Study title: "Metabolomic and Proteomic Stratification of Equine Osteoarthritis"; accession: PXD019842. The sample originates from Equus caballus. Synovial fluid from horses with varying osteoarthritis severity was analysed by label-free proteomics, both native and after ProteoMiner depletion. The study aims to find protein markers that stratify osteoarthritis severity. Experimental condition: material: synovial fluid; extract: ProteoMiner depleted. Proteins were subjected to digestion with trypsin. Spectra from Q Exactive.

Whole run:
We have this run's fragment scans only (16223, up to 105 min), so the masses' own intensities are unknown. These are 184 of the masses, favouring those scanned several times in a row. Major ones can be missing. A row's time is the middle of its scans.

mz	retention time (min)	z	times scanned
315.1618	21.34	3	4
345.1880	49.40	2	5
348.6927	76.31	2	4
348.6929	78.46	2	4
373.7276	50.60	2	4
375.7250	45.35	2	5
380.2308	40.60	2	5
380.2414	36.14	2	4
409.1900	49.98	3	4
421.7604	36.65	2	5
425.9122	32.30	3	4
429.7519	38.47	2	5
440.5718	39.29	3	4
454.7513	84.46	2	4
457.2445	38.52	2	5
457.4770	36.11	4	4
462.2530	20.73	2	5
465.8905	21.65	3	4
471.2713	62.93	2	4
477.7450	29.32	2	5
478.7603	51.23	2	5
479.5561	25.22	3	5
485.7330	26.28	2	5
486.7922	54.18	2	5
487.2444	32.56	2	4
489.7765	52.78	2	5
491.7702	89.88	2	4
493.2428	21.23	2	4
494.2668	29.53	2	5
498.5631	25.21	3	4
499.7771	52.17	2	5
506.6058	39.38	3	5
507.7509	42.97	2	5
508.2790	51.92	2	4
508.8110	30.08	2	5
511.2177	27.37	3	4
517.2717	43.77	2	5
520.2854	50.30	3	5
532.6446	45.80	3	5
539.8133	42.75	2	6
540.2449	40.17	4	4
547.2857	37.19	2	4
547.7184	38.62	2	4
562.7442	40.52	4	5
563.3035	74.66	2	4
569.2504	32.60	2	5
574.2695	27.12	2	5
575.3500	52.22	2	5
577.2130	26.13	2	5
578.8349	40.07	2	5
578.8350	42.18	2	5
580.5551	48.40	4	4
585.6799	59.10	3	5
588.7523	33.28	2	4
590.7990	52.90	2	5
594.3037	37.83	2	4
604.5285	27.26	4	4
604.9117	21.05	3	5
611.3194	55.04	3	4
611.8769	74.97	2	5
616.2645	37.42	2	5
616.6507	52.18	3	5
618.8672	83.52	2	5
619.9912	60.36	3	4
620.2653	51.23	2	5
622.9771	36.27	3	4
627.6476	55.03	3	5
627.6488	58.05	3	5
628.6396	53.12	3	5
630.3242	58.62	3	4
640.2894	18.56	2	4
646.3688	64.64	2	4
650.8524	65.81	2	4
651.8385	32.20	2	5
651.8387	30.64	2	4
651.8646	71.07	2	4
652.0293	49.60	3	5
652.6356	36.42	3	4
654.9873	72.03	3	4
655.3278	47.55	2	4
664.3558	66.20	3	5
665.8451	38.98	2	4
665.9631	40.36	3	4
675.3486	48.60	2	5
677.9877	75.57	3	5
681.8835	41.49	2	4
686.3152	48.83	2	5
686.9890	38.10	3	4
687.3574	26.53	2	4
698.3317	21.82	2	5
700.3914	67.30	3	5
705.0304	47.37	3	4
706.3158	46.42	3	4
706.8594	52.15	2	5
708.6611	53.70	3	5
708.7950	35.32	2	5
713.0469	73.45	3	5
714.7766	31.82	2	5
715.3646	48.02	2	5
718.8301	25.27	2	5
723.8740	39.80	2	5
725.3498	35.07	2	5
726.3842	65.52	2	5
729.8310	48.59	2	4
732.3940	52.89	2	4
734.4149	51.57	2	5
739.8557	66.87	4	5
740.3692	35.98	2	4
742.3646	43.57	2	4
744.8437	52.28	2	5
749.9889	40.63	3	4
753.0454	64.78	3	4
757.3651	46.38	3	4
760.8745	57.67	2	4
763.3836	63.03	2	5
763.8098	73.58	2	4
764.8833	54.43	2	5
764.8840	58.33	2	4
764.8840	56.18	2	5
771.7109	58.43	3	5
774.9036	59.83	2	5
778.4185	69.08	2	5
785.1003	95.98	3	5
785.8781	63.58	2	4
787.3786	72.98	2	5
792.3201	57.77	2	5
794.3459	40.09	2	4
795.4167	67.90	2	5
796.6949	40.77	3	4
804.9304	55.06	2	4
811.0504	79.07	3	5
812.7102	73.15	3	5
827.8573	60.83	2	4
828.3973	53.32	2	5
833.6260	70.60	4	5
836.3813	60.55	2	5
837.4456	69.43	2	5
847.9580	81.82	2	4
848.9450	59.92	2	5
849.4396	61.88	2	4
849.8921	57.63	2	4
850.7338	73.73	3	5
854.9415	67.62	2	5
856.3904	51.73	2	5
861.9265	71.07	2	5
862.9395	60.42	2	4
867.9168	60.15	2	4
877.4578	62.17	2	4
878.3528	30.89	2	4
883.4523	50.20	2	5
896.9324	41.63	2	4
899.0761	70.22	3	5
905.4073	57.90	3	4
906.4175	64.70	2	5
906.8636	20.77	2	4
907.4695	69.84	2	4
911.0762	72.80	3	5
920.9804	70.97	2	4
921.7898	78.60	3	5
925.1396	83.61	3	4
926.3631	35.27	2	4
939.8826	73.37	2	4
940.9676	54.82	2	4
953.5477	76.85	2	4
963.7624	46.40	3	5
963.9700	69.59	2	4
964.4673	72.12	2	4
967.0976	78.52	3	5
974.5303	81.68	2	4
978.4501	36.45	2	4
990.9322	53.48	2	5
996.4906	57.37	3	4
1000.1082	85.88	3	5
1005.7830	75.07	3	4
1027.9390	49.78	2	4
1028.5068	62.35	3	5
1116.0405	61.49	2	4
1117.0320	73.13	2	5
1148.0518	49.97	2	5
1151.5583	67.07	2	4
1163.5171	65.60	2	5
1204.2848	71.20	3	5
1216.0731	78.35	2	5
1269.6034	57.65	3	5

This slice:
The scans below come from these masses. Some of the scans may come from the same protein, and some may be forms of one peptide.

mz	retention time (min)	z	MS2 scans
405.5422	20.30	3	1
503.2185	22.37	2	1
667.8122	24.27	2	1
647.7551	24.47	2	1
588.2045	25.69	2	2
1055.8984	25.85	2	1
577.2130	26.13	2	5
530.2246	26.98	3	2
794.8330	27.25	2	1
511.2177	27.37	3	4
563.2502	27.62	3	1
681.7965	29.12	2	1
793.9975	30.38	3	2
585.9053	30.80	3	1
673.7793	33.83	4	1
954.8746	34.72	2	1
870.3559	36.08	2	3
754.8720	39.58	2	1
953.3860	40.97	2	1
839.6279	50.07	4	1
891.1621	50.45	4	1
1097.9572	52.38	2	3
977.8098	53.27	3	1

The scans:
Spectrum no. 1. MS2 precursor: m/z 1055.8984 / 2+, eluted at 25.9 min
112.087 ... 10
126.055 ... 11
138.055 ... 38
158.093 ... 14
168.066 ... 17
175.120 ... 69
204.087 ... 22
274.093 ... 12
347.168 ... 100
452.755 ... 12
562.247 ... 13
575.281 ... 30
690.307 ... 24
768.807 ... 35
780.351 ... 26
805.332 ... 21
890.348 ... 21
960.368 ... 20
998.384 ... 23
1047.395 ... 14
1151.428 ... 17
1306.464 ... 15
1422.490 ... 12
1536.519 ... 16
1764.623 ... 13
Annotated peaks: 175.120 -> y1; 347.168 -> y3; 575.281 -> y5; 690.307 -> y6; 805.332 -> y7; 1151.428 -> y10; 768.807 -> y14(2+); 890.348 -> y16(2+); 998.384 -> y18(2+); 960.368 -> b9; 1306.464 -> b12; 1536.519 -> b14; 1764.623 -> b16; 158.093 -> y1-NH3; 1047.395 -> precursor-NH3(2+); 112.087 -> imm. R-NH3
Possible peptides:
- DTDQDGRGDAC(+57.02)DDDIDGDR - 99%

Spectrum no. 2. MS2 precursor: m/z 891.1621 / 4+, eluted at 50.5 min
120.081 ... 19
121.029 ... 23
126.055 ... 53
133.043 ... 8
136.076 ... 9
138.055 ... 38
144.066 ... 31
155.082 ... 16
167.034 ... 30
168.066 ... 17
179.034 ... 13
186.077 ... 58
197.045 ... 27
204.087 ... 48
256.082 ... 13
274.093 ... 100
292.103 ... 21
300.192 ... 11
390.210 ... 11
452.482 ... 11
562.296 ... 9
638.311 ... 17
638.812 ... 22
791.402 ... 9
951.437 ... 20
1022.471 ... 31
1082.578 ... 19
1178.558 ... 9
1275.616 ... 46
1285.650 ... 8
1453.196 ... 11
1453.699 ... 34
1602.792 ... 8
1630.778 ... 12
Annotated peaks: no ion series assigned
Possible peptides: not identified

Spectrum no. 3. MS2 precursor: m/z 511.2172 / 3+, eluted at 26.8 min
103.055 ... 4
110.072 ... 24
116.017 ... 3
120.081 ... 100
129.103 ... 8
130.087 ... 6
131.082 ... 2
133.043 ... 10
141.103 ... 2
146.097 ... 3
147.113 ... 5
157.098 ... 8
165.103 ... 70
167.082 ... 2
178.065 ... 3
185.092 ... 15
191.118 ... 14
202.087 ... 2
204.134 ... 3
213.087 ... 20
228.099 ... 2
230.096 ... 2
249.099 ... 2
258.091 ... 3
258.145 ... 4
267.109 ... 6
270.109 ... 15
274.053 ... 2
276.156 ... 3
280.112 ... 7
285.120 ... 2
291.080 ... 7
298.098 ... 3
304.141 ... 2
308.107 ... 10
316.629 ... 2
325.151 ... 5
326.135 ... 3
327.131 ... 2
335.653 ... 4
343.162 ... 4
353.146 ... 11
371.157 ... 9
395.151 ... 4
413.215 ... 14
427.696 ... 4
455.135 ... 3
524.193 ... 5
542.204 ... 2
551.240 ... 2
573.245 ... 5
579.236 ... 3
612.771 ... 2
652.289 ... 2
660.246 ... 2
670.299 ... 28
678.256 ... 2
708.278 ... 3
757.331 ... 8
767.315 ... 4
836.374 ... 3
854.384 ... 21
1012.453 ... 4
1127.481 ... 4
Annotated peaks: 147.113 -> y1; 276.156 -> y2; 413.215 -> y3; 573.245 -> y4; 670.299 -> y5; 335.653 -> y5(2+); 757.331 -> y6; 854.384 -> y7; 427.696 -> y7(2+); 1012.453 -> y9; 1127.481 -> y10; 612.771 -> y11(2+); 308.107 -> b2; 678.256 -> b6; 129.103 -> y1-H2O; 130.087 -> y1-NH3; 258.145 -> y2-H2O; 652.289 -> y5-H2O; 836.374 -> y7-H2O; 660.246 -> b6-H2O; 280.112 -> a2; 157.098 -> int PS-CO; 167.082 -> int PS-H2O; 185.092 -> int PS; 213.087 -> int PD; 230.096 -> int C(+57.02)P-CO; 249.099 -> int HE-H2O; 258.091 -> int C(+57.02)P; 267.109 -> int HE; 270.109 -> int PDG; 298.098 -> int C(+57.02)H; 343.162 -> int GTPS; 371.157 -> int PDGT; 395.151 -> int PC(+57.02)H; 524.193 -> int PC(+57.02)HE; 579.236 -> int PSPC(+57.02)H; 708.278 -> int PSPC(+57.02)HE; 110.072 -> imm. H; 120.081 -> imm. F; 133.043 -> imm. C(cam)
Possible peptides:
- FC(+57.02)PDGTPSPC(+57.02)HEK - 99%

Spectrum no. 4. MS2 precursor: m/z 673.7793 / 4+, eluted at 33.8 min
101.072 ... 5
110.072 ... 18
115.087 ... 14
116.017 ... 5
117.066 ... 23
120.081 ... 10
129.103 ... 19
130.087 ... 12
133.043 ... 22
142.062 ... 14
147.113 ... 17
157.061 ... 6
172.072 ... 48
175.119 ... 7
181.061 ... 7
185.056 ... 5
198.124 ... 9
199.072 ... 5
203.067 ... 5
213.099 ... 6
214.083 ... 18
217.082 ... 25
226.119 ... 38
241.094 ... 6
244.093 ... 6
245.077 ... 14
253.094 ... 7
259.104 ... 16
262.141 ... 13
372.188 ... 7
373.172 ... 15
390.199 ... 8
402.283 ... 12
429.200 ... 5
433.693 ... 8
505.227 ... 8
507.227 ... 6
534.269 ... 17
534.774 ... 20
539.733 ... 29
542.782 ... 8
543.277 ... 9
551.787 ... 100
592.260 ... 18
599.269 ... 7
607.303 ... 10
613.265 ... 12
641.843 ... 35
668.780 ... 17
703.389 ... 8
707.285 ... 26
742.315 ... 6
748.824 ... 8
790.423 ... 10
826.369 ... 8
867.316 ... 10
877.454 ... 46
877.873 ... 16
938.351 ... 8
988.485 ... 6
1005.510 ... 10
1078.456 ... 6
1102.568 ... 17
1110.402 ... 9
Annotated peaks: 147.113 -> y1; 262.141 -> y2; 390.199 -> y3; 505.227 -> y4; 592.260 -> y5; 707.285 -> y6; 867.316 -> y7; 938.351 -> y8; 1110.402 -> y10; 259.104 -> b2; 668.780 -> b11(2+); 742.315 -> b12(2+); 877.873 -> b15(2+); 129.103 -> y1-H2O; 130.087 -> y1-NH3; 372.188 -> y3-H2O; 373.172 -> y3-NH3; 241.094 -> b2-H2O; 117.066 -> a1; 244.093 -> int GDA; 101.072 -> imm. Q; 110.072 -> imm. H; 120.081 -> imm. F; 133.043 -> imm. C(cam)
Possible peptides:
- (+57.02)-SNPDQRDVDHDFVGDAC(+57.02)DSDQDK - 75%
- other - 25%

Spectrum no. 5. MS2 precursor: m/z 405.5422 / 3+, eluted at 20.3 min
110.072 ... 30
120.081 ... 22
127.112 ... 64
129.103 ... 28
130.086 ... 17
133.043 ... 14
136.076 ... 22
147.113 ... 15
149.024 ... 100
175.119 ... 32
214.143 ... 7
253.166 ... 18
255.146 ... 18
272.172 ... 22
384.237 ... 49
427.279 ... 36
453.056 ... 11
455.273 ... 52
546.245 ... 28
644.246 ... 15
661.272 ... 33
Annotated peaks: 175.119 -> y1; 272.172 -> y2; 546.245 -> y4; 661.272 -> y5; 384.237 -> b3; 455.273 -> b4; 255.146 -> y2-NH3; 644.246 -> y5-NH3; 253.166 -> b2-NH3; 427.279 -> a4; 133.043 -> imm. C(cam)
Possible peptides:
- IRNAVDNC(+57.02)PR - 99%

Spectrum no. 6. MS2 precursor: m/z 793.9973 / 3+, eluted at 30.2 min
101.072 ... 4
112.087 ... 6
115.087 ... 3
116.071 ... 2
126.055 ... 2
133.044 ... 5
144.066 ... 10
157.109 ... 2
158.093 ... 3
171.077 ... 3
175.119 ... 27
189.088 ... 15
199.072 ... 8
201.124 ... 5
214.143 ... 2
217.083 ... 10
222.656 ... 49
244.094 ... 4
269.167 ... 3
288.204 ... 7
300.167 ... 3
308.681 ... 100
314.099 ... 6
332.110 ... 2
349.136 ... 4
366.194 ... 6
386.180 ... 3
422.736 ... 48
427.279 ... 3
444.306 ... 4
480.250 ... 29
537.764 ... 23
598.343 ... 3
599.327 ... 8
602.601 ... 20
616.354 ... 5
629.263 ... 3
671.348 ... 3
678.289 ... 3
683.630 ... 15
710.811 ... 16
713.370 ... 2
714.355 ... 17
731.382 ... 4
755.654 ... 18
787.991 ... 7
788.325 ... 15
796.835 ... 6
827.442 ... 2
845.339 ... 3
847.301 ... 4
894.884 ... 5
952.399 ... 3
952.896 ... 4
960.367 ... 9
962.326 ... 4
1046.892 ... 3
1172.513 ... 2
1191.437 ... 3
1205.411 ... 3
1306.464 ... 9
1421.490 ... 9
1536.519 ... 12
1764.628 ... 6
Relative to scan 1, this peptide measures about 269.19 Da heavier. The peaks in common include scan 1's b9, b12, b14, b16 and y1. Shifted by that mass: that scan's y3 to 616.354 (y5 here).
Annotated peaks: 175.119 -> y1; 288.204 -> y2; 444.306 -> y3; 222.656 -> y3(2+); 616.354 -> y5; 308.681 -> y5(2+); 731.382 -> y6; 366.194 -> y6(2+); 422.736 -> y7(2+); 480.250 -> y8(2+); 537.764 -> y9(2+); 710.811 -> y12(2+); 796.835 -> y14(2+); 683.630 -> y18(3+); 755.654 -> y20(3+); 217.083 -> b2; 332.110 -> b3; 788.325 -> b7; 845.339 -> b8; 960.367 -> b9; 1191.437 -> b11; 1306.464 -> b12; 1421.490 -> b13; 1536.519 -> b14; 1764.628 -> b16; 1046.892 -> b19(2+); 157.109 -> y1-H2O; 158.093 -> y1-NH3; 427.279 -> y3-NH3; 214.143 -> y3-NH3(2+); 598.343 -> y5-H2O; 599.327 -> y5-NH3; 300.167 -> y5-NH3(2+); 713.370 -> y6-H2O; 714.355 -> y6-NH3; 827.442 -> y7-NH3; 1172.513 -> y10-NH3; 894.884 -> y16-NH3(2+); 952.399 -> y17-NH3(2+); 199.072 -> b2-H2O; 314.099 -> b3-H2O; 189.088 -> a2; 787.991 -> precursor-H2O(3+); 244.094 -> int DQ; 386.180 -> int DGRG; 101.072 -> imm. Q; 112.087 -> imm. R-NH3; 133.044 -> imm. C(cam); 952.896 -> y17-NH3(2+) 13C
Possible peptides:
- DTDQDGRGDAC(+57.02)DDDIDGDRIR - 99%

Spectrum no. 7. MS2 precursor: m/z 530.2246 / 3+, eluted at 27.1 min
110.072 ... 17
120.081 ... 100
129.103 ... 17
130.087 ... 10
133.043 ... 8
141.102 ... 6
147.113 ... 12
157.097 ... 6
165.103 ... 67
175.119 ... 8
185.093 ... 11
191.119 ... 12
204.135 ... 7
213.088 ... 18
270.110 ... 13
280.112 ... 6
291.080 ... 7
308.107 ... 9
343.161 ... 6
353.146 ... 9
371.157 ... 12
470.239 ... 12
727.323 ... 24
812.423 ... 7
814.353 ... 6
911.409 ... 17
Compared with scan 3, the neutral mass is about 57.02 Da heavier. The peaks in common include that scan's b2 and y1. Moved by the same mass: scan 3's y3 to 470.239, y5 to 727.323, y6 to 814.353, y7 to 911.409.
Annotated peaks: 147.113 -> y1; 470.239 -> y3; 727.323 -> y5; 814.353 -> y6; 911.409 -> y7; 308.107 -> b2; 129.103 -> y1-H2O; 130.087 -> y1-NH3; 280.112 -> a2; 157.097 -> int PS-CO; 185.093 -> int PS; 213.088 -> int PD; 270.110 -> int PDG; 343.161 -> int GTPS; 371.157 -> int PDGT; 110.072 -> imm. H; 120.081 -> imm. F; 133.043 -> imm. C(cam)
Possible peptides:
- FC(+57.02)PDGTPSPC(+57.02)H(+57.02)EK - 65%
- FC(+57.02)PDGTPSPC(+57.02)HE(+57.02)K - 10%
- other - 25%
Too few site-determining ions to place the modification firmly.

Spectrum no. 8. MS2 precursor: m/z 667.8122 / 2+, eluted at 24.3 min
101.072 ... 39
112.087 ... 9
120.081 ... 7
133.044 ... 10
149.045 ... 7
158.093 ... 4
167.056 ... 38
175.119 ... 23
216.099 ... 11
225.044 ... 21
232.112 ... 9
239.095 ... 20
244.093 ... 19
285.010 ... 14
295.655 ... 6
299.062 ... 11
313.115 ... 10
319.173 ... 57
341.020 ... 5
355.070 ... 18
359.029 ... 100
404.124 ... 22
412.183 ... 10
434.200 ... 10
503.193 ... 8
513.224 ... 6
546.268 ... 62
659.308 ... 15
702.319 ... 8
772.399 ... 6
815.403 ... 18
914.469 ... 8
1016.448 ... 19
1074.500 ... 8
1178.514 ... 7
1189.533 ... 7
Annotated peaks: 175.119 -> y1; 319.173 -> y3; 434.200 -> y4; 295.655 -> y5(2+); 546.268 -> y9(2+); 244.093 -> b2; 404.124 -> b3; 503.193 -> b4; 1016.448 -> b8; 158.093 -> y1-NH3; 702.319 -> y6-NH3; 815.403 -> y7-NH3; 914.469 -> y8-NH3; 1074.500 -> y9-NH3; 1189.533 -> y10-NH3; 101.072 -> a1; 216.099 -> a2; 112.087 -> imm. R-NH3; 133.044 -> imm. C(cam)
Possible peptides:
- (+57.02)-ADC(+57.02)VLERDGSR - 75%
- other - 25%

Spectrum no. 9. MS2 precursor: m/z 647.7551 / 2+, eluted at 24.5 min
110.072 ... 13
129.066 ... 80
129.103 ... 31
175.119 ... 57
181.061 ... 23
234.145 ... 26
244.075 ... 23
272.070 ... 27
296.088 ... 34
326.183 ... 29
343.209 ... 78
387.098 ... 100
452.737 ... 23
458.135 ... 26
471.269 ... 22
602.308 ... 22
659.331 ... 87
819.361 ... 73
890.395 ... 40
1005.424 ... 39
Annotated peaks: 175.119 -> y1; 343.209 -> y3; 471.269 -> y4; 602.308 -> y5; 659.331 -> y6; 819.361 -> y7; 890.395 -> y8; 1005.424 -> y9; 326.183 -> y3-NH3; 272.070 -> b2-H2O; 387.098 -> b3-H2O; 458.135 -> b4-H2O
Possible peptides:
- EC(+57.02)DAC(+57.02)GMQPAR - 99%

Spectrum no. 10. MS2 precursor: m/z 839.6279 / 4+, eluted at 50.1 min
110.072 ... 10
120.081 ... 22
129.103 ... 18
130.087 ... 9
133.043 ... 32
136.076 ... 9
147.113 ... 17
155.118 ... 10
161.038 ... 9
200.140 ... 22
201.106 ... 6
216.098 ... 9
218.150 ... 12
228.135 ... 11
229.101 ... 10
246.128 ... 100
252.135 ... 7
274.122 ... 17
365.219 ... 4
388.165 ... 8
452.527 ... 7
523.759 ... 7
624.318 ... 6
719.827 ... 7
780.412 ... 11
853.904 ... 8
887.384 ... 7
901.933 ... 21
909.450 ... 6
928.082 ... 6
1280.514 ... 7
Annotated peaks: 147.113 -> y1; 218.150 -> y2; 365.219 -> y3; 624.318 -> y6; 780.412 -> y8; 909.450 -> y9; 523.759 -> y10(2+); 901.933 -> y18(2+); 274.122 -> b2; 388.165 -> b3; 129.103 -> y1-H2O; 130.087 -> y1-NH3; 200.140 -> y2-H2O; 133.043 -> a1; 246.128 -> a2; 216.098 -> int NT; 228.135 -> int IN; 252.135 -> int PPG; 110.072 -> imm. H; 120.081 -> imm. F; 136.076 -> imm. Y
Possible peptides:
- C(+57.02)INTSPGFRC(+57.02)EAC(+57.02)PPGYSGPTHEGVGMAFAK - 90%

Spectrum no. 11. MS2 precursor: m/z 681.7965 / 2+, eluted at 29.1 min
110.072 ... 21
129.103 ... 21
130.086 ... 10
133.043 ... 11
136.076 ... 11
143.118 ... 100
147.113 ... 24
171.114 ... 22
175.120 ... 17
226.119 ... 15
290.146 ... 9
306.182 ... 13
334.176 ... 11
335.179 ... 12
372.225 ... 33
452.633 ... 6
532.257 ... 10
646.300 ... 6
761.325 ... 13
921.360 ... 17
Annotated peaks: 147.113 -> y1; 372.225 -> y3; 532.257 -> y4; 646.300 -> y5; 761.325 -> y6; 921.360 -> y7; 171.114 -> b2; 129.103 -> y1-H2O; 130.086 -> y1-NH3; 143.118 -> a2; 226.119 -> int PQ; 133.043 -> imm. C(cam)
Possible peptides:
- GIGDVC(+57.02)DNC(+57.02)PQK - 99%

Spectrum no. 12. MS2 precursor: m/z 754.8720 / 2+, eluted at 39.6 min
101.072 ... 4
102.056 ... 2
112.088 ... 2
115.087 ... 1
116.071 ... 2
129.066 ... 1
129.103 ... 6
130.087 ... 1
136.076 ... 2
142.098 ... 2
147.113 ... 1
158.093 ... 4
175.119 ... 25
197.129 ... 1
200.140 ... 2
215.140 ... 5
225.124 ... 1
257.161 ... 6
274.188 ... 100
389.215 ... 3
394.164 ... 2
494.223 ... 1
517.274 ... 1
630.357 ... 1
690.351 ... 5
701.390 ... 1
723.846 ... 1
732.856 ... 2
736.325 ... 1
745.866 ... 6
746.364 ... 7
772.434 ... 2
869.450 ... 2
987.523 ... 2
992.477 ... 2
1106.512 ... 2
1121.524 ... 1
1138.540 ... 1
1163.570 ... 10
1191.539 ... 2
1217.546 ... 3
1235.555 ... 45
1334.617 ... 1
Annotated peaks: 175.119 -> y1; 274.188 -> y2; 389.215 -> y3; 517.274 -> y4; 630.357 -> y5; 701.390 -> y6; 772.434 -> y7; 987.523 -> y9; 1138.540 -> y10; 690.351 -> y12(2+); 992.477 -> b9; 1235.555 -> b11; 1334.617 -> b12; 158.093 -> y1-NH3; 257.161 -> y2-NH3; 869.450 -> y8-NH3; 1121.524 -> y10-NH3; 225.124 -> b2-H2O; 1217.546 -> b11-H2O; 102.056 -> a1; 215.140 -> a2; 745.866 -> precursor-H2O(2+); 746.364 -> precursor-NH3(2+); 494.223 -> int LQE(+21.98)T; 101.072 -> imm. Q; 112.088 -> imm. R-NH3
Possible peptides:
- ELQETNAALQDVR with a sodium ion in place of a proton (+21.982 Da) (unlocalised) - 90%

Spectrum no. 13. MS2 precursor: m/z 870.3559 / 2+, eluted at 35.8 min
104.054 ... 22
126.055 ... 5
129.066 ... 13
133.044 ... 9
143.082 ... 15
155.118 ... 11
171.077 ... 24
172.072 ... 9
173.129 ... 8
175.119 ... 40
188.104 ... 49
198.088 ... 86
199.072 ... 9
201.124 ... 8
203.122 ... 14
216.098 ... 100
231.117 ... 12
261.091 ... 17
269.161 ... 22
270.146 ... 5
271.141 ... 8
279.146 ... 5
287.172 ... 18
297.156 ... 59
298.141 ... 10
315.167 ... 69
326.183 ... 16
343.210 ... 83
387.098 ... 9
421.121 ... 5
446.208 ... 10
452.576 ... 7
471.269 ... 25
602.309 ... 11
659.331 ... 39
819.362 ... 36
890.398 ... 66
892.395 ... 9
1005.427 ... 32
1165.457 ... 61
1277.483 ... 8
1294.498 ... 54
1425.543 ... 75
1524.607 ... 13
Against scan 9, the neutral mass is about 445.20 Da heavier. The peaks in common include scan 9's y1, y3, y4, y5, y6, y7, y8 and y9.
Annotated peaks: 175.119 -> y1; 343.210 -> y3; 471.269 -> y4; 602.309 -> y5; 659.331 -> y6; 819.362 -> y7; 890.398 -> y8; 1005.427 -> y9; 1165.457 -> y10; 1294.498 -> y11; 1425.543 -> y12; 1524.607 -> y13; 216.098 -> b2; 315.167 -> b3; 446.208 -> b4; 326.183 -> y3-NH3; 1277.483 -> y11-NH3; 198.088 -> b2-H2O; 199.072 -> b2-NH3; 297.156 -> b3-H2O; 298.141 -> b3-NH3; 188.104 -> a2; 287.172 -> a3; 173.129 -> int TV-CO; 201.124 -> int TV; 203.122 -> int VM-CO; 231.117 -> int VM; 261.091 -> int ME; 421.121 -> int MEC(+57.02); 104.054 -> imm. M; 133.044 -> imm. C(cam)
Possible peptides:
- NTVMEC(+57.02)DAC(+57.02)GMQPAR - 99%

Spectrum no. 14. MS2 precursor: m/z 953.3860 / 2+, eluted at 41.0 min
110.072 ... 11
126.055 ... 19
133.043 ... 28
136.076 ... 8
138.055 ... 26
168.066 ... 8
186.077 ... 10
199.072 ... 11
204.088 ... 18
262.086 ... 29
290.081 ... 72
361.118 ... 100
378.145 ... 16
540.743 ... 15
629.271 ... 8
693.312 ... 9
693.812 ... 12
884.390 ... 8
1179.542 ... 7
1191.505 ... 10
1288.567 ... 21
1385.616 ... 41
Annotated peaks: 629.271 -> y6; 884.390 -> y9; 1191.505 -> y12; 1288.567 -> y13; 1385.616 -> y14; 693.312 -> y14(2+); 290.081 -> b2; 361.118 -> b3; 133.043 -> a1; 262.086 -> a2; 110.072 -> imm. H; 136.076 -> imm. Y; 693.812 -> y14(2+) 13C
Possible peptides:
- C(+57.02)EAC(+57.02)PPGYSGPTHEGVGM - 90%

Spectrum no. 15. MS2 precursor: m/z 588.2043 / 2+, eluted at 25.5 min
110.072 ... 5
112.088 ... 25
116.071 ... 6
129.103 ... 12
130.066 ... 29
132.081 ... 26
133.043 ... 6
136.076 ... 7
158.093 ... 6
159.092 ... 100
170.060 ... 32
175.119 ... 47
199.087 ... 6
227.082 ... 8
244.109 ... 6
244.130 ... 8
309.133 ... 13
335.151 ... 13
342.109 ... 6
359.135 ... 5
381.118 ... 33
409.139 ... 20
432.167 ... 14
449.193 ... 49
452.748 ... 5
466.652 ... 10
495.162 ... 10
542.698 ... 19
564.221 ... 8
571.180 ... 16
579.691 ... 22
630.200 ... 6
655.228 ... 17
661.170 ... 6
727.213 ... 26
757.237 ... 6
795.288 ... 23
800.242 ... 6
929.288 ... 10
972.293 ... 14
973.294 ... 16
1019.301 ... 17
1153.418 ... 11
Annotated peaks: 175.119 -> y1; 335.151 -> y2; 449.193 -> y3; 564.221 -> y4; 795.288 -> y6; 466.652 -> y7(2+); 495.162 -> y8(2+); 244.109 -> b2; 381.118 -> b3; 727.213 -> b6; 158.093 -> y1-NH3; 432.167 -> y3-NH3; 972.293 -> y8-NH3; 579.691 -> precursor-NH3(2+); 112.088 -> imm. R-NH3; 133.043 -> imm. C(cam); 159.092 -> imm. W; 973.294 -> y8-NH3 13C
Possible peptides:
- WGDAC(+57.02)DNC(+57.02)R + a sodium ion in place of a proton (+21.982 Da) (site open) - 90%

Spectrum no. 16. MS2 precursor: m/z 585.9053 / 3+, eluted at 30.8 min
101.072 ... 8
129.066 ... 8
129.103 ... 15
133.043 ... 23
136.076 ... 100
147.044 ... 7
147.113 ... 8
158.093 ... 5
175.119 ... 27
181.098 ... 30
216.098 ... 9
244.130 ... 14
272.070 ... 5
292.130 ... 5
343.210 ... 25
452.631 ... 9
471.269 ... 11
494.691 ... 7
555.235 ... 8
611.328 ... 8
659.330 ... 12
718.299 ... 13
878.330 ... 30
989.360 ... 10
Relative to scan 13, the neutral mass is about 16.00 Da heavier. Shared peaks include that scan's b2, y1, y3, y4 and y6.
Annotated peaks: 175.119 -> y1; 343.210 -> y3; 471.269 -> y4; 659.330 -> y6; 216.098 -> b2; 158.093 -> y1-NH3; 101.072 -> imm. Q; 133.043 -> imm. C(cam)
Possible peptides:
- NTVM(+15.99)EC(+57.02)DAC(+57.02)GMQPAR - 85%
- other - 15%

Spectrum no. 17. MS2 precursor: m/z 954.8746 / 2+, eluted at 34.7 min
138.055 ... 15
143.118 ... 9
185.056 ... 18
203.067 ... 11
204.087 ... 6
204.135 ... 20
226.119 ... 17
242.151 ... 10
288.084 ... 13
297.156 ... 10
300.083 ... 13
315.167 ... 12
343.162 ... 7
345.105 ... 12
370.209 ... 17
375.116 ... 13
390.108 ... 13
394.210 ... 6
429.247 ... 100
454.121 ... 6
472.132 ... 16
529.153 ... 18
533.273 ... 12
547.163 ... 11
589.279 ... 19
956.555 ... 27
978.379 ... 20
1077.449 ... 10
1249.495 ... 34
Annotated peaks: no ion series assigned
Possible peptides: not identified

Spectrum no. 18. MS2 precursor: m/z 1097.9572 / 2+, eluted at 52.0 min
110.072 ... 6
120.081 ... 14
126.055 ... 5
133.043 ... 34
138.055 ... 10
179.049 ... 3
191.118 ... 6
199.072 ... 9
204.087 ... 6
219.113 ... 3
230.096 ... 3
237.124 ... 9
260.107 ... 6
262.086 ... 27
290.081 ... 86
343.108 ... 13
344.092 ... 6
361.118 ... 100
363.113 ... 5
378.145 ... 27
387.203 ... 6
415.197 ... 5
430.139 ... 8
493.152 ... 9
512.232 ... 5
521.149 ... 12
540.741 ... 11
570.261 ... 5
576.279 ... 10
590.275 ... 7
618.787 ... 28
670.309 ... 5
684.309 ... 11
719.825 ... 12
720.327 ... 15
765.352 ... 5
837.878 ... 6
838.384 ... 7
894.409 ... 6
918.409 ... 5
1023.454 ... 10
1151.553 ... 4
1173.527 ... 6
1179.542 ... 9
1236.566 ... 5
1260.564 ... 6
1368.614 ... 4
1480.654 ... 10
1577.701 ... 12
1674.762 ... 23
Compared with scan 14, the neutral mass is about 289.14 Da heavier. Recurring here: scan 14's b2 and b3. Shifted by that mass: that scan's y6 to 918.409 (y9 here), y9 to 1173.527 (y12 here), y12 to 1480.654 (y15 here), y13 to 1577.701 (y16 here), y14 to 1674.762 (y17 here).
Annotated peaks: 237.124 -> y2; 918.409 -> y9; 1173.527 -> y12; 1260.564 -> y13; 1480.654 -> y15; 1577.701 -> y16; 1674.762 -> y17; 837.878 -> y17(2+); 290.081 -> b2; 361.118 -> b3; 521.149 -> b4; 219.113 -> y2-H2O; 343.108 -> b3-H2O; 133.043 -> a1; 262.086 -> a2; 493.152 -> a4; 260.107 -> int GMA; 415.197 -> int PPGY; 110.072 -> imm. H; 120.081 -> imm. F; 838.384 -> y17(2+) 13C
Possible peptides:
- C(+57.02)EAC(+57.02)PPGYSGPTHEGVGMAFA - 90%

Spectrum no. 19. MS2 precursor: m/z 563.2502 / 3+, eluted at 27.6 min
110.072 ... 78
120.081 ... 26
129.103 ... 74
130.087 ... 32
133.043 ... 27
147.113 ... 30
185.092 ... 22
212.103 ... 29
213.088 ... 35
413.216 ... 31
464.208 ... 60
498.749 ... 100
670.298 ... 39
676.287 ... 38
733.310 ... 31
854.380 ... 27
Against scan 3, this peptide measures about 156.10 Da heavier. The peaks in common include scan 3's y1, y3, y5 and y7. Moved by the same mass: scan 3's b2 to 464.208 (b3 here).
Annotated peaks: 147.113 -> y1; 413.216 -> y3; 670.298 -> y5; 854.380 -> y7; 464.208 -> b3; 676.287 -> b5; 733.310 -> b6; 129.103 -> y1-H2O; 130.087 -> y1-NH3; 185.092 -> int PS; 213.088 -> int PD; 110.072 -> imm. H; 120.081 -> imm. F; 133.043 -> imm. C(cam)
Possible peptides:
- RFC(+57.02)PDGTPSPC(+57.02)HEK - 99%

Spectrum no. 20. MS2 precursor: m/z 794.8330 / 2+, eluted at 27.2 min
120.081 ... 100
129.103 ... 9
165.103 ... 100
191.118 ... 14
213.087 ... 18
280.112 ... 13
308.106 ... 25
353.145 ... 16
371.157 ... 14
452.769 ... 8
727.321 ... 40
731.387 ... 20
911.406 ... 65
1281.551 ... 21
Annotated peaks: 727.321 -> y5; 911.406 -> y7; 1281.551 -> y11; 308.106 -> b2; 129.103 -> y1-H2O; 280.112 -> a2; 213.087 -> int PD; 371.157 -> int PDGT; 120.081 -> imm. F
Possible peptides:
- FC(+57.02)PDGTPSPC(+57.02)H(+57.02)EK - 30%
- FC(+57.02)PDGTPSPC(+57.02)HE(+57.02)K - 5%
- other - 65%
Too few site-determining ions to place the modification firmly.

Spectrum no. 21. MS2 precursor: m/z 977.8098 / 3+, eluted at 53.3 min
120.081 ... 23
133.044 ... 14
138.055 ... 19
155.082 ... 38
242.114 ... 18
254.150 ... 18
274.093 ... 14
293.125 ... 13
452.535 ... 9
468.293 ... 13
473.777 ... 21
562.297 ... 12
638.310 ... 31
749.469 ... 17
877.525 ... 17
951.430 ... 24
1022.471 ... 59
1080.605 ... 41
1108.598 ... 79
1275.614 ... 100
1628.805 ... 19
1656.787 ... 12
Annotated peaks: 562.297 -> y6; 951.430 -> y9; 1022.471 -> y10; 1275.614 -> y13; 638.310 -> y13(2+); 468.293 -> b4; 749.469 -> b7; 877.525 -> b8; 1108.598 -> b10; 1656.787 -> b15; 1080.605 -> a10; 1628.805 -> a15; 155.082 -> int PG; 242.114 -> int PGS; 254.150 -> int PGV; 120.081 -> imm. F; 133.044 -> imm. C(cam)
Possible peptides:
- (+26.02)-VSVRPLAQC(+57.02)APGSC(+57.02)FPGVAC(+57.02)TQTASGAR - 35%
- other - 65%

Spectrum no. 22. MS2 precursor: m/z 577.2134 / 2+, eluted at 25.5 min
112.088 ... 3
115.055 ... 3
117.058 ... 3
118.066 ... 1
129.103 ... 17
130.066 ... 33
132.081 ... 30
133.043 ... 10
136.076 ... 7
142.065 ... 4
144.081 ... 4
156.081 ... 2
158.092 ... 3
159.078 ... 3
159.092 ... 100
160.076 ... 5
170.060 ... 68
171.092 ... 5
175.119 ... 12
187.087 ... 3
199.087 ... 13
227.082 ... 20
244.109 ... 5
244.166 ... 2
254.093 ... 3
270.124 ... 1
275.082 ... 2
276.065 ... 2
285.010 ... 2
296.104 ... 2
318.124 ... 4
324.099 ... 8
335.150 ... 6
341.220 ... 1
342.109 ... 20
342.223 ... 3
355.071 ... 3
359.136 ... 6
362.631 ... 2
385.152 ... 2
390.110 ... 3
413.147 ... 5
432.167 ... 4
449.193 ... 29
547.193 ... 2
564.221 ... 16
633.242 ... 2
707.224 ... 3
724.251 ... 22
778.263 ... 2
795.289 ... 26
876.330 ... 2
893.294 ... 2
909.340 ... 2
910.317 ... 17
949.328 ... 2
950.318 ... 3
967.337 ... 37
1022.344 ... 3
Compared with scan 15, the neutral mass is about 21.98 Da lighter. Recurring here: that scan's b2, y1, y2, y3, y4 and y6. Shifted by that mass: that scan's b3 to 359.136.
Annotated peaks: 175.119 -> y1; 335.150 -> y2; 449.193 -> y3; 564.221 -> y4; 724.251 -> y5; 362.631 -> y5(2+); 795.289 -> y6; 910.317 -> y7; 967.337 -> y8; 244.109 -> b2; 359.136 -> b3; 158.092 -> y1-NH3; 318.124 -> y2-NH3; 432.167 -> y3-NH3; 547.193 -> y4-NH3; 707.224 -> y5-NH3; 778.263 -> y6-NH3; 893.294 -> y7-NH3; 949.328 -> y8-H2O; 950.318 -> y8-NH3; 275.082 -> int NC(+57.02); 276.065 -> int C(+57.02)D; 390.110 -> int C(+57.02)DN; 112.088 -> imm. R-NH3; 133.043 -> imm. C(cam); 159.092 -> imm. W
Possible peptides:
- WGDAC(+57.02)DNC(+57.02)R - 99%

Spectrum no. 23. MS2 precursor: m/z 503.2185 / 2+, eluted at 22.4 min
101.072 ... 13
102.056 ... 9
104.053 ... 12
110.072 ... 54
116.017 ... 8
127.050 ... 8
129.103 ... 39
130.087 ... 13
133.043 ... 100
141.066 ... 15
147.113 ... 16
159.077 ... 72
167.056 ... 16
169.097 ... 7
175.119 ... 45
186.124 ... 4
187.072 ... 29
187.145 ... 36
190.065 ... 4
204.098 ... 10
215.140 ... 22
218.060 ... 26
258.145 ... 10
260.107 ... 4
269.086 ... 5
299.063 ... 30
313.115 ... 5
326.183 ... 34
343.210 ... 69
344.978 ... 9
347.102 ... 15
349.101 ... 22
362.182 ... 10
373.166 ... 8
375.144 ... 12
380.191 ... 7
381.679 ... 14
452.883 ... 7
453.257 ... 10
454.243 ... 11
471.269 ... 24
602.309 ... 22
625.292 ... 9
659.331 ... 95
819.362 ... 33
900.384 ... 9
Relative to scan 9, the neutral mass is about 289.07 Da lighter. Shared peaks include scan 9's y1, y3, y4, y5, y6 and y7.
Annotated peaks: 175.119 -> y1; 343.210 -> y3; 471.269 -> y4; 602.309 -> y5; 659.331 -> y6; 819.362 -> y7; 187.072 -> b2; 347.102 -> b3; 326.183 -> y3-NH3; 453.257 -> y4-H2O; 454.243 -> y4-NH3; 159.077 -> a2; 169.097 -> int PA; 190.065 -> int C(+57.02)G-CO; 218.060 -> int C(+57.02)G; 260.107 -> int MQ; 349.101 -> int C(+57.02)GM; 101.072 -> imm. Q; 104.053 -> imm. M; 133.043 -> imm. C(cam)
Possible peptides:
- DAC(+57.02)GMQPAR - 99%

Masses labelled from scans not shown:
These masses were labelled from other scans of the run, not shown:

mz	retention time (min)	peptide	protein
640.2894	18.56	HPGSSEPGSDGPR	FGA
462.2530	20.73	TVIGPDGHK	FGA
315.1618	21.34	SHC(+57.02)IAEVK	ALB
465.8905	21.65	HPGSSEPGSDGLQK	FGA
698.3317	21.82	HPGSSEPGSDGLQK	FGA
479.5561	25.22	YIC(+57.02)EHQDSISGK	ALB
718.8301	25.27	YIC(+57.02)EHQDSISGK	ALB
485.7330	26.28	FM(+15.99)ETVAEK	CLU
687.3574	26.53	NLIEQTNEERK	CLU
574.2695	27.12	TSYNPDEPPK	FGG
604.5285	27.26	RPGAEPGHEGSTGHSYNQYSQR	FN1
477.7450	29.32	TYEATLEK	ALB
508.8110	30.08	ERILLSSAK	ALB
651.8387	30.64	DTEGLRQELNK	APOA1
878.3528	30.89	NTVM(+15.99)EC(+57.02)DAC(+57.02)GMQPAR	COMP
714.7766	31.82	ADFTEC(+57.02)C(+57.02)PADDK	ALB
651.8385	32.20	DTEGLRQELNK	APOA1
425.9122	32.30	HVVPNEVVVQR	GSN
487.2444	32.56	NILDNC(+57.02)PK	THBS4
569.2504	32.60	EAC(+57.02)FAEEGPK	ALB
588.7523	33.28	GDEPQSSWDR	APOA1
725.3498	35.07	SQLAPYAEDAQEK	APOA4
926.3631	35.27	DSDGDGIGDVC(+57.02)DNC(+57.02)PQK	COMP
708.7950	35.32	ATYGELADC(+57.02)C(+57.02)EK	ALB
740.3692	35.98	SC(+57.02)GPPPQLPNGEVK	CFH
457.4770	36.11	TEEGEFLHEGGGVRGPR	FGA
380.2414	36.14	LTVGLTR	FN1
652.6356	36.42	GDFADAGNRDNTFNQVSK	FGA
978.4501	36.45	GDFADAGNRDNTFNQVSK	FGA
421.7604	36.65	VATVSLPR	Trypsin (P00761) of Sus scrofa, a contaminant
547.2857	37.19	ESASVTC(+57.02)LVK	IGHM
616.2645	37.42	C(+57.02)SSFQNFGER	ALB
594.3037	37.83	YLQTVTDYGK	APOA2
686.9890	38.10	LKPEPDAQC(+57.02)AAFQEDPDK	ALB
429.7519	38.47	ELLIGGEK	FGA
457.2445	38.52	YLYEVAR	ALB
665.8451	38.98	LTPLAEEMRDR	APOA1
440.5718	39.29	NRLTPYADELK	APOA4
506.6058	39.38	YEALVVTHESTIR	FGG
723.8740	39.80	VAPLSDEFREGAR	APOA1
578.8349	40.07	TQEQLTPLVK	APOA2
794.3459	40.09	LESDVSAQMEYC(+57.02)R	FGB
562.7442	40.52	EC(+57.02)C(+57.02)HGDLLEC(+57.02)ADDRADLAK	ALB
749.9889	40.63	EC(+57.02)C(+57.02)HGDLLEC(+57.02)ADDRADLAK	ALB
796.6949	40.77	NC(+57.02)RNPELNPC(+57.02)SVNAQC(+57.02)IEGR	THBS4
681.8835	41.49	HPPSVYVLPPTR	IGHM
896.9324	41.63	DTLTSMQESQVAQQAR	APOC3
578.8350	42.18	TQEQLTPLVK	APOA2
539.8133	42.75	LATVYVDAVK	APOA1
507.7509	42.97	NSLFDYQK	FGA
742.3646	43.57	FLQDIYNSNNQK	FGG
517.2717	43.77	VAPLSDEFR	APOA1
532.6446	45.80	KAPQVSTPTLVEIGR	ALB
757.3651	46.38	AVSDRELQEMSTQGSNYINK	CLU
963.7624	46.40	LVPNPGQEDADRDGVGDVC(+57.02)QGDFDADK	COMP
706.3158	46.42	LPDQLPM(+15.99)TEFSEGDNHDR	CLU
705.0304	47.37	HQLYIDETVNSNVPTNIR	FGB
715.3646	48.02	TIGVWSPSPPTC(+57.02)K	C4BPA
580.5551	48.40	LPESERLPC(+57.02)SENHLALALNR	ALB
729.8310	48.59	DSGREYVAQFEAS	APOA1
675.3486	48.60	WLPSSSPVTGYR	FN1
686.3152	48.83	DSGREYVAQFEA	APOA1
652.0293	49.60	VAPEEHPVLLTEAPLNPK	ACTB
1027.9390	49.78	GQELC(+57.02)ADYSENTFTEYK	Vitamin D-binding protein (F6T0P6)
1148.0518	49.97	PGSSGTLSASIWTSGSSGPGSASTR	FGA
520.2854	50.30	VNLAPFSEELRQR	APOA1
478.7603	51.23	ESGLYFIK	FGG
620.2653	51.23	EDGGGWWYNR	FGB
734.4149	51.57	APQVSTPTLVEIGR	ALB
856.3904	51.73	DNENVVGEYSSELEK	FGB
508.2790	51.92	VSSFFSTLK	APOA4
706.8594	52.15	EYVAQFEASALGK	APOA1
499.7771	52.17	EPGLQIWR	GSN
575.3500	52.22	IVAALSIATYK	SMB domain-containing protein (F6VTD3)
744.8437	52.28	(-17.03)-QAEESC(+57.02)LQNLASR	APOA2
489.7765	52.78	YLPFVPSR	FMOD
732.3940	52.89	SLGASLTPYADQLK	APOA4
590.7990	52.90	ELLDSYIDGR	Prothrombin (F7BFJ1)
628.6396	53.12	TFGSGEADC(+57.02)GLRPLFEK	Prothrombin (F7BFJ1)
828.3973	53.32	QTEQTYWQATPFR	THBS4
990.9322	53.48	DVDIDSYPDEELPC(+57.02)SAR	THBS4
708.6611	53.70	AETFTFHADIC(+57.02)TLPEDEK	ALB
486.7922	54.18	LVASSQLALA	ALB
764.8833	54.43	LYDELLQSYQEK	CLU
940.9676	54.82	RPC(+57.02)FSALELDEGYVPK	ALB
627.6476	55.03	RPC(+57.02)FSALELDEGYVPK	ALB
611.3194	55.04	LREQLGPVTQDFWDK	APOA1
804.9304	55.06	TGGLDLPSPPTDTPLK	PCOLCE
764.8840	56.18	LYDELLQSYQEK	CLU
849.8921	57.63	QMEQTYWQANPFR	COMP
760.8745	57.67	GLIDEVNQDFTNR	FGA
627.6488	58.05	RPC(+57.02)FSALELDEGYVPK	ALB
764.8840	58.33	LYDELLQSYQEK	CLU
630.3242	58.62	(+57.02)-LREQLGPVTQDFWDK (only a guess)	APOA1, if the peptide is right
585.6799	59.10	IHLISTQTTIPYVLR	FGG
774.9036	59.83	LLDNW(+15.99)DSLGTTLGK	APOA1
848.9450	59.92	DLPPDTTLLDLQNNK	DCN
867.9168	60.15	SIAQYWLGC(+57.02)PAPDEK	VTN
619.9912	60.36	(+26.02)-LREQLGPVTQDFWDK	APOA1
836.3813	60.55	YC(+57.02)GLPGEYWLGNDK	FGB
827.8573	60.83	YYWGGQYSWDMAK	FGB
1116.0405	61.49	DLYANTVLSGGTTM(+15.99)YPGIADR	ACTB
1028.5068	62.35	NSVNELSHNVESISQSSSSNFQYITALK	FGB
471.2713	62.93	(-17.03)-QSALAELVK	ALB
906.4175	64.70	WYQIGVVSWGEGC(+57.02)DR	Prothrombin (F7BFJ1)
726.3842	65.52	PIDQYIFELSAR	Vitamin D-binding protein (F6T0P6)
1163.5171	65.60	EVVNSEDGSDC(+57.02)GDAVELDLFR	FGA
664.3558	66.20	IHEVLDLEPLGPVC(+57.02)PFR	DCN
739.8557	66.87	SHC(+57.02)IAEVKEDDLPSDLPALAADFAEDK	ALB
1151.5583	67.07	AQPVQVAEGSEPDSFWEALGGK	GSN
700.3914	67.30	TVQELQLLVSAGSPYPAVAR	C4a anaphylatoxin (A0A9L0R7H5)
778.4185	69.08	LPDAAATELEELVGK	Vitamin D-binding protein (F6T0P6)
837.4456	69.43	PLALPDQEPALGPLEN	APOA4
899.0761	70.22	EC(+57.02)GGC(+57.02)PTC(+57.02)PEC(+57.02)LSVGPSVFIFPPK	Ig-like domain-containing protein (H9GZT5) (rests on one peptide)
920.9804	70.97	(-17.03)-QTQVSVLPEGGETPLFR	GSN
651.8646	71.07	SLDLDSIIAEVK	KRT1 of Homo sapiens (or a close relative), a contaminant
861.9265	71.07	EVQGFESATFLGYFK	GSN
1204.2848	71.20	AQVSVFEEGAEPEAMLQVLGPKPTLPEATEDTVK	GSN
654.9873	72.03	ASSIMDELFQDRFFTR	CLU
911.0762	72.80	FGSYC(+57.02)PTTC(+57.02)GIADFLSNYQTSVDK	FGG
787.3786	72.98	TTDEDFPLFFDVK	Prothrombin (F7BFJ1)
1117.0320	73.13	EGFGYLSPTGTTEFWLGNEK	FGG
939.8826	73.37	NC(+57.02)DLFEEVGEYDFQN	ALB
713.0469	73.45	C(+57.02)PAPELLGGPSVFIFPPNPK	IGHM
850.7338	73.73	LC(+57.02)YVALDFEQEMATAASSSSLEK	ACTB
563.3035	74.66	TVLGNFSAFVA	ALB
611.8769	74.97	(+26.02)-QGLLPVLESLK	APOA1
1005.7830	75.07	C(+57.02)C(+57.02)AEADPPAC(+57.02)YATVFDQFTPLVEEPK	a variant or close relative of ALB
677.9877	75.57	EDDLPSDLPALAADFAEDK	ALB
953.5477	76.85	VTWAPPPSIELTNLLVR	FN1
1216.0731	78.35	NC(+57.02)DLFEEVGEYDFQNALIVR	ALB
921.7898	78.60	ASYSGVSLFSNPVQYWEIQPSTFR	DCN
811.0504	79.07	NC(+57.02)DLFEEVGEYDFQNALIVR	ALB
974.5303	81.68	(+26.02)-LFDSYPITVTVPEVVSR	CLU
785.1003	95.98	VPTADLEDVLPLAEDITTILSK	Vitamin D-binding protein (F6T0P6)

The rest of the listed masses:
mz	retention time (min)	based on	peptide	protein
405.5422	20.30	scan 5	IRNAVDNC(+57.02)PR	COMP
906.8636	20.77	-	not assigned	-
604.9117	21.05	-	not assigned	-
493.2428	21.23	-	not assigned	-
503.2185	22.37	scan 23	DAC(+57.02)GMQPAR	COMP
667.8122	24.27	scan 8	(+57.02)-ADC(+57.02)VLERDGSR (uncertain)	COMP, if the peptide is right
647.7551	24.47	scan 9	EC(+57.02)DAC(+57.02)GMQPAR	COMP
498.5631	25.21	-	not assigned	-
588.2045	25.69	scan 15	WGDAC(+57.02)DNC(+57.02)R + a sodium ion in place of a proton (+21.982 Da) (site open)	COMP
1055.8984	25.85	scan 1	DTDQDGRGDAC(+57.02)DDDIDGDR	COMP
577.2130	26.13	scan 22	WGDAC(+57.02)DNC(+57.02)R	COMP
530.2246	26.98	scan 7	FC(+57.02)PDGTPSPC(+57.02)H(+57.02)EK (uncertain)	COMP, if the peptide is right
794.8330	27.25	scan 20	FC(+57.02)PDGTPSPC(+57.02)H(+57.02)EK (only a guess)	COMP, if the peptide is right
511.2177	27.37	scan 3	FC(+57.02)PDGTPSPC(+57.02)HEK	COMP
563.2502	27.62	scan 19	RFC(+57.02)PDGTPSPC(+57.02)HEK	COMP
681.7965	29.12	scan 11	GIGDVC(+57.02)DNC(+57.02)PQK	COMP
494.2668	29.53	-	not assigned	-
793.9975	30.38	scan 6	DTDQDGRGDAC(+57.02)DDDIDGDRIR	COMP
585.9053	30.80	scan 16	NTVM(+15.99)EC(+57.02)DAC(+57.02)GMQPAR	COMP
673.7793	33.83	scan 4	(+57.02)-SNPDQRDVDHDFVGDAC(+57.02)DSDQDK (uncertain)	COMP, if the peptide is right
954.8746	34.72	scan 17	not assigned	-
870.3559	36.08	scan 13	NTVMEC(+57.02)DAC(+57.02)GMQPAR	COMP
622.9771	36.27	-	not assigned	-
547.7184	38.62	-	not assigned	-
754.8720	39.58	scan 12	ELQETNAALQDVR with a sodium ion in place of a proton (+21.982 Da); the site is not settled	COMP
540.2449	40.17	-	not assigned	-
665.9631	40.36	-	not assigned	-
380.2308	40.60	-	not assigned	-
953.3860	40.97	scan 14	C(+57.02)EAC(+57.02)PPGYSGPTHEGVGM	COMP
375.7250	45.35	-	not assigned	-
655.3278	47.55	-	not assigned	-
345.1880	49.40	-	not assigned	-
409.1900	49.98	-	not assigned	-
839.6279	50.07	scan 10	C(+57.02)INTSPGFRC(+57.02)EAC(+57.02)PPGYSGPTHEGVGMAFAK	COMP
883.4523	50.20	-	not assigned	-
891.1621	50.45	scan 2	not assigned	-
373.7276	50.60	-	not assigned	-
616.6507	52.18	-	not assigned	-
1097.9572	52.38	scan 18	C(+57.02)EAC(+57.02)PPGYSGPTHEGVGMAFA	COMP
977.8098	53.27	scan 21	(+26.02)-VSVRPLAQC(+57.02)APGSC(+57.02)FPGVAC(+57.02)TQTASGAR (only a guess)	COMP, if the peptide is right
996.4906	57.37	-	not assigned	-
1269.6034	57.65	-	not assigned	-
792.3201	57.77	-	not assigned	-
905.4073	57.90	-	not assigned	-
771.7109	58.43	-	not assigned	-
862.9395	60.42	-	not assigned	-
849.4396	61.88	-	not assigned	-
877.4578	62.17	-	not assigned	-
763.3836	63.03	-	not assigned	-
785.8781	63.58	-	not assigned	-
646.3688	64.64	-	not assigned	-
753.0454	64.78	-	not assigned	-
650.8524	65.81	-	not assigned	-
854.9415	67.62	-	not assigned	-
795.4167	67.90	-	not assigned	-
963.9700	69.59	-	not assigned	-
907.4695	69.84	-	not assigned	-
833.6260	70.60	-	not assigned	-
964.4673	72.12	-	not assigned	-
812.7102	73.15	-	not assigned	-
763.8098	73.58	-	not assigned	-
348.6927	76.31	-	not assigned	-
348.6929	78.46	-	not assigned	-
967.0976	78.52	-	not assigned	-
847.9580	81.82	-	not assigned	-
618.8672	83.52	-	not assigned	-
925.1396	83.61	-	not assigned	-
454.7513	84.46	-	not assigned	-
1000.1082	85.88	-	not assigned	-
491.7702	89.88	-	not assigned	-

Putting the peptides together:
- Scans 1, 3, 5, 6, 9, 10, 11, 12, 13, 14, 15, 16, 18, 19, 22 and 23: 14 peptides of Cartilage oligomeric matrix protein (COMP, F6U3D3). These scans cover residues 42-54, 69-83, 146-176, 231-244, 348-356, 365-393 and 406-417 of its 761 residues. Scans 4, 7, 8, 20 and 21 may belong here too.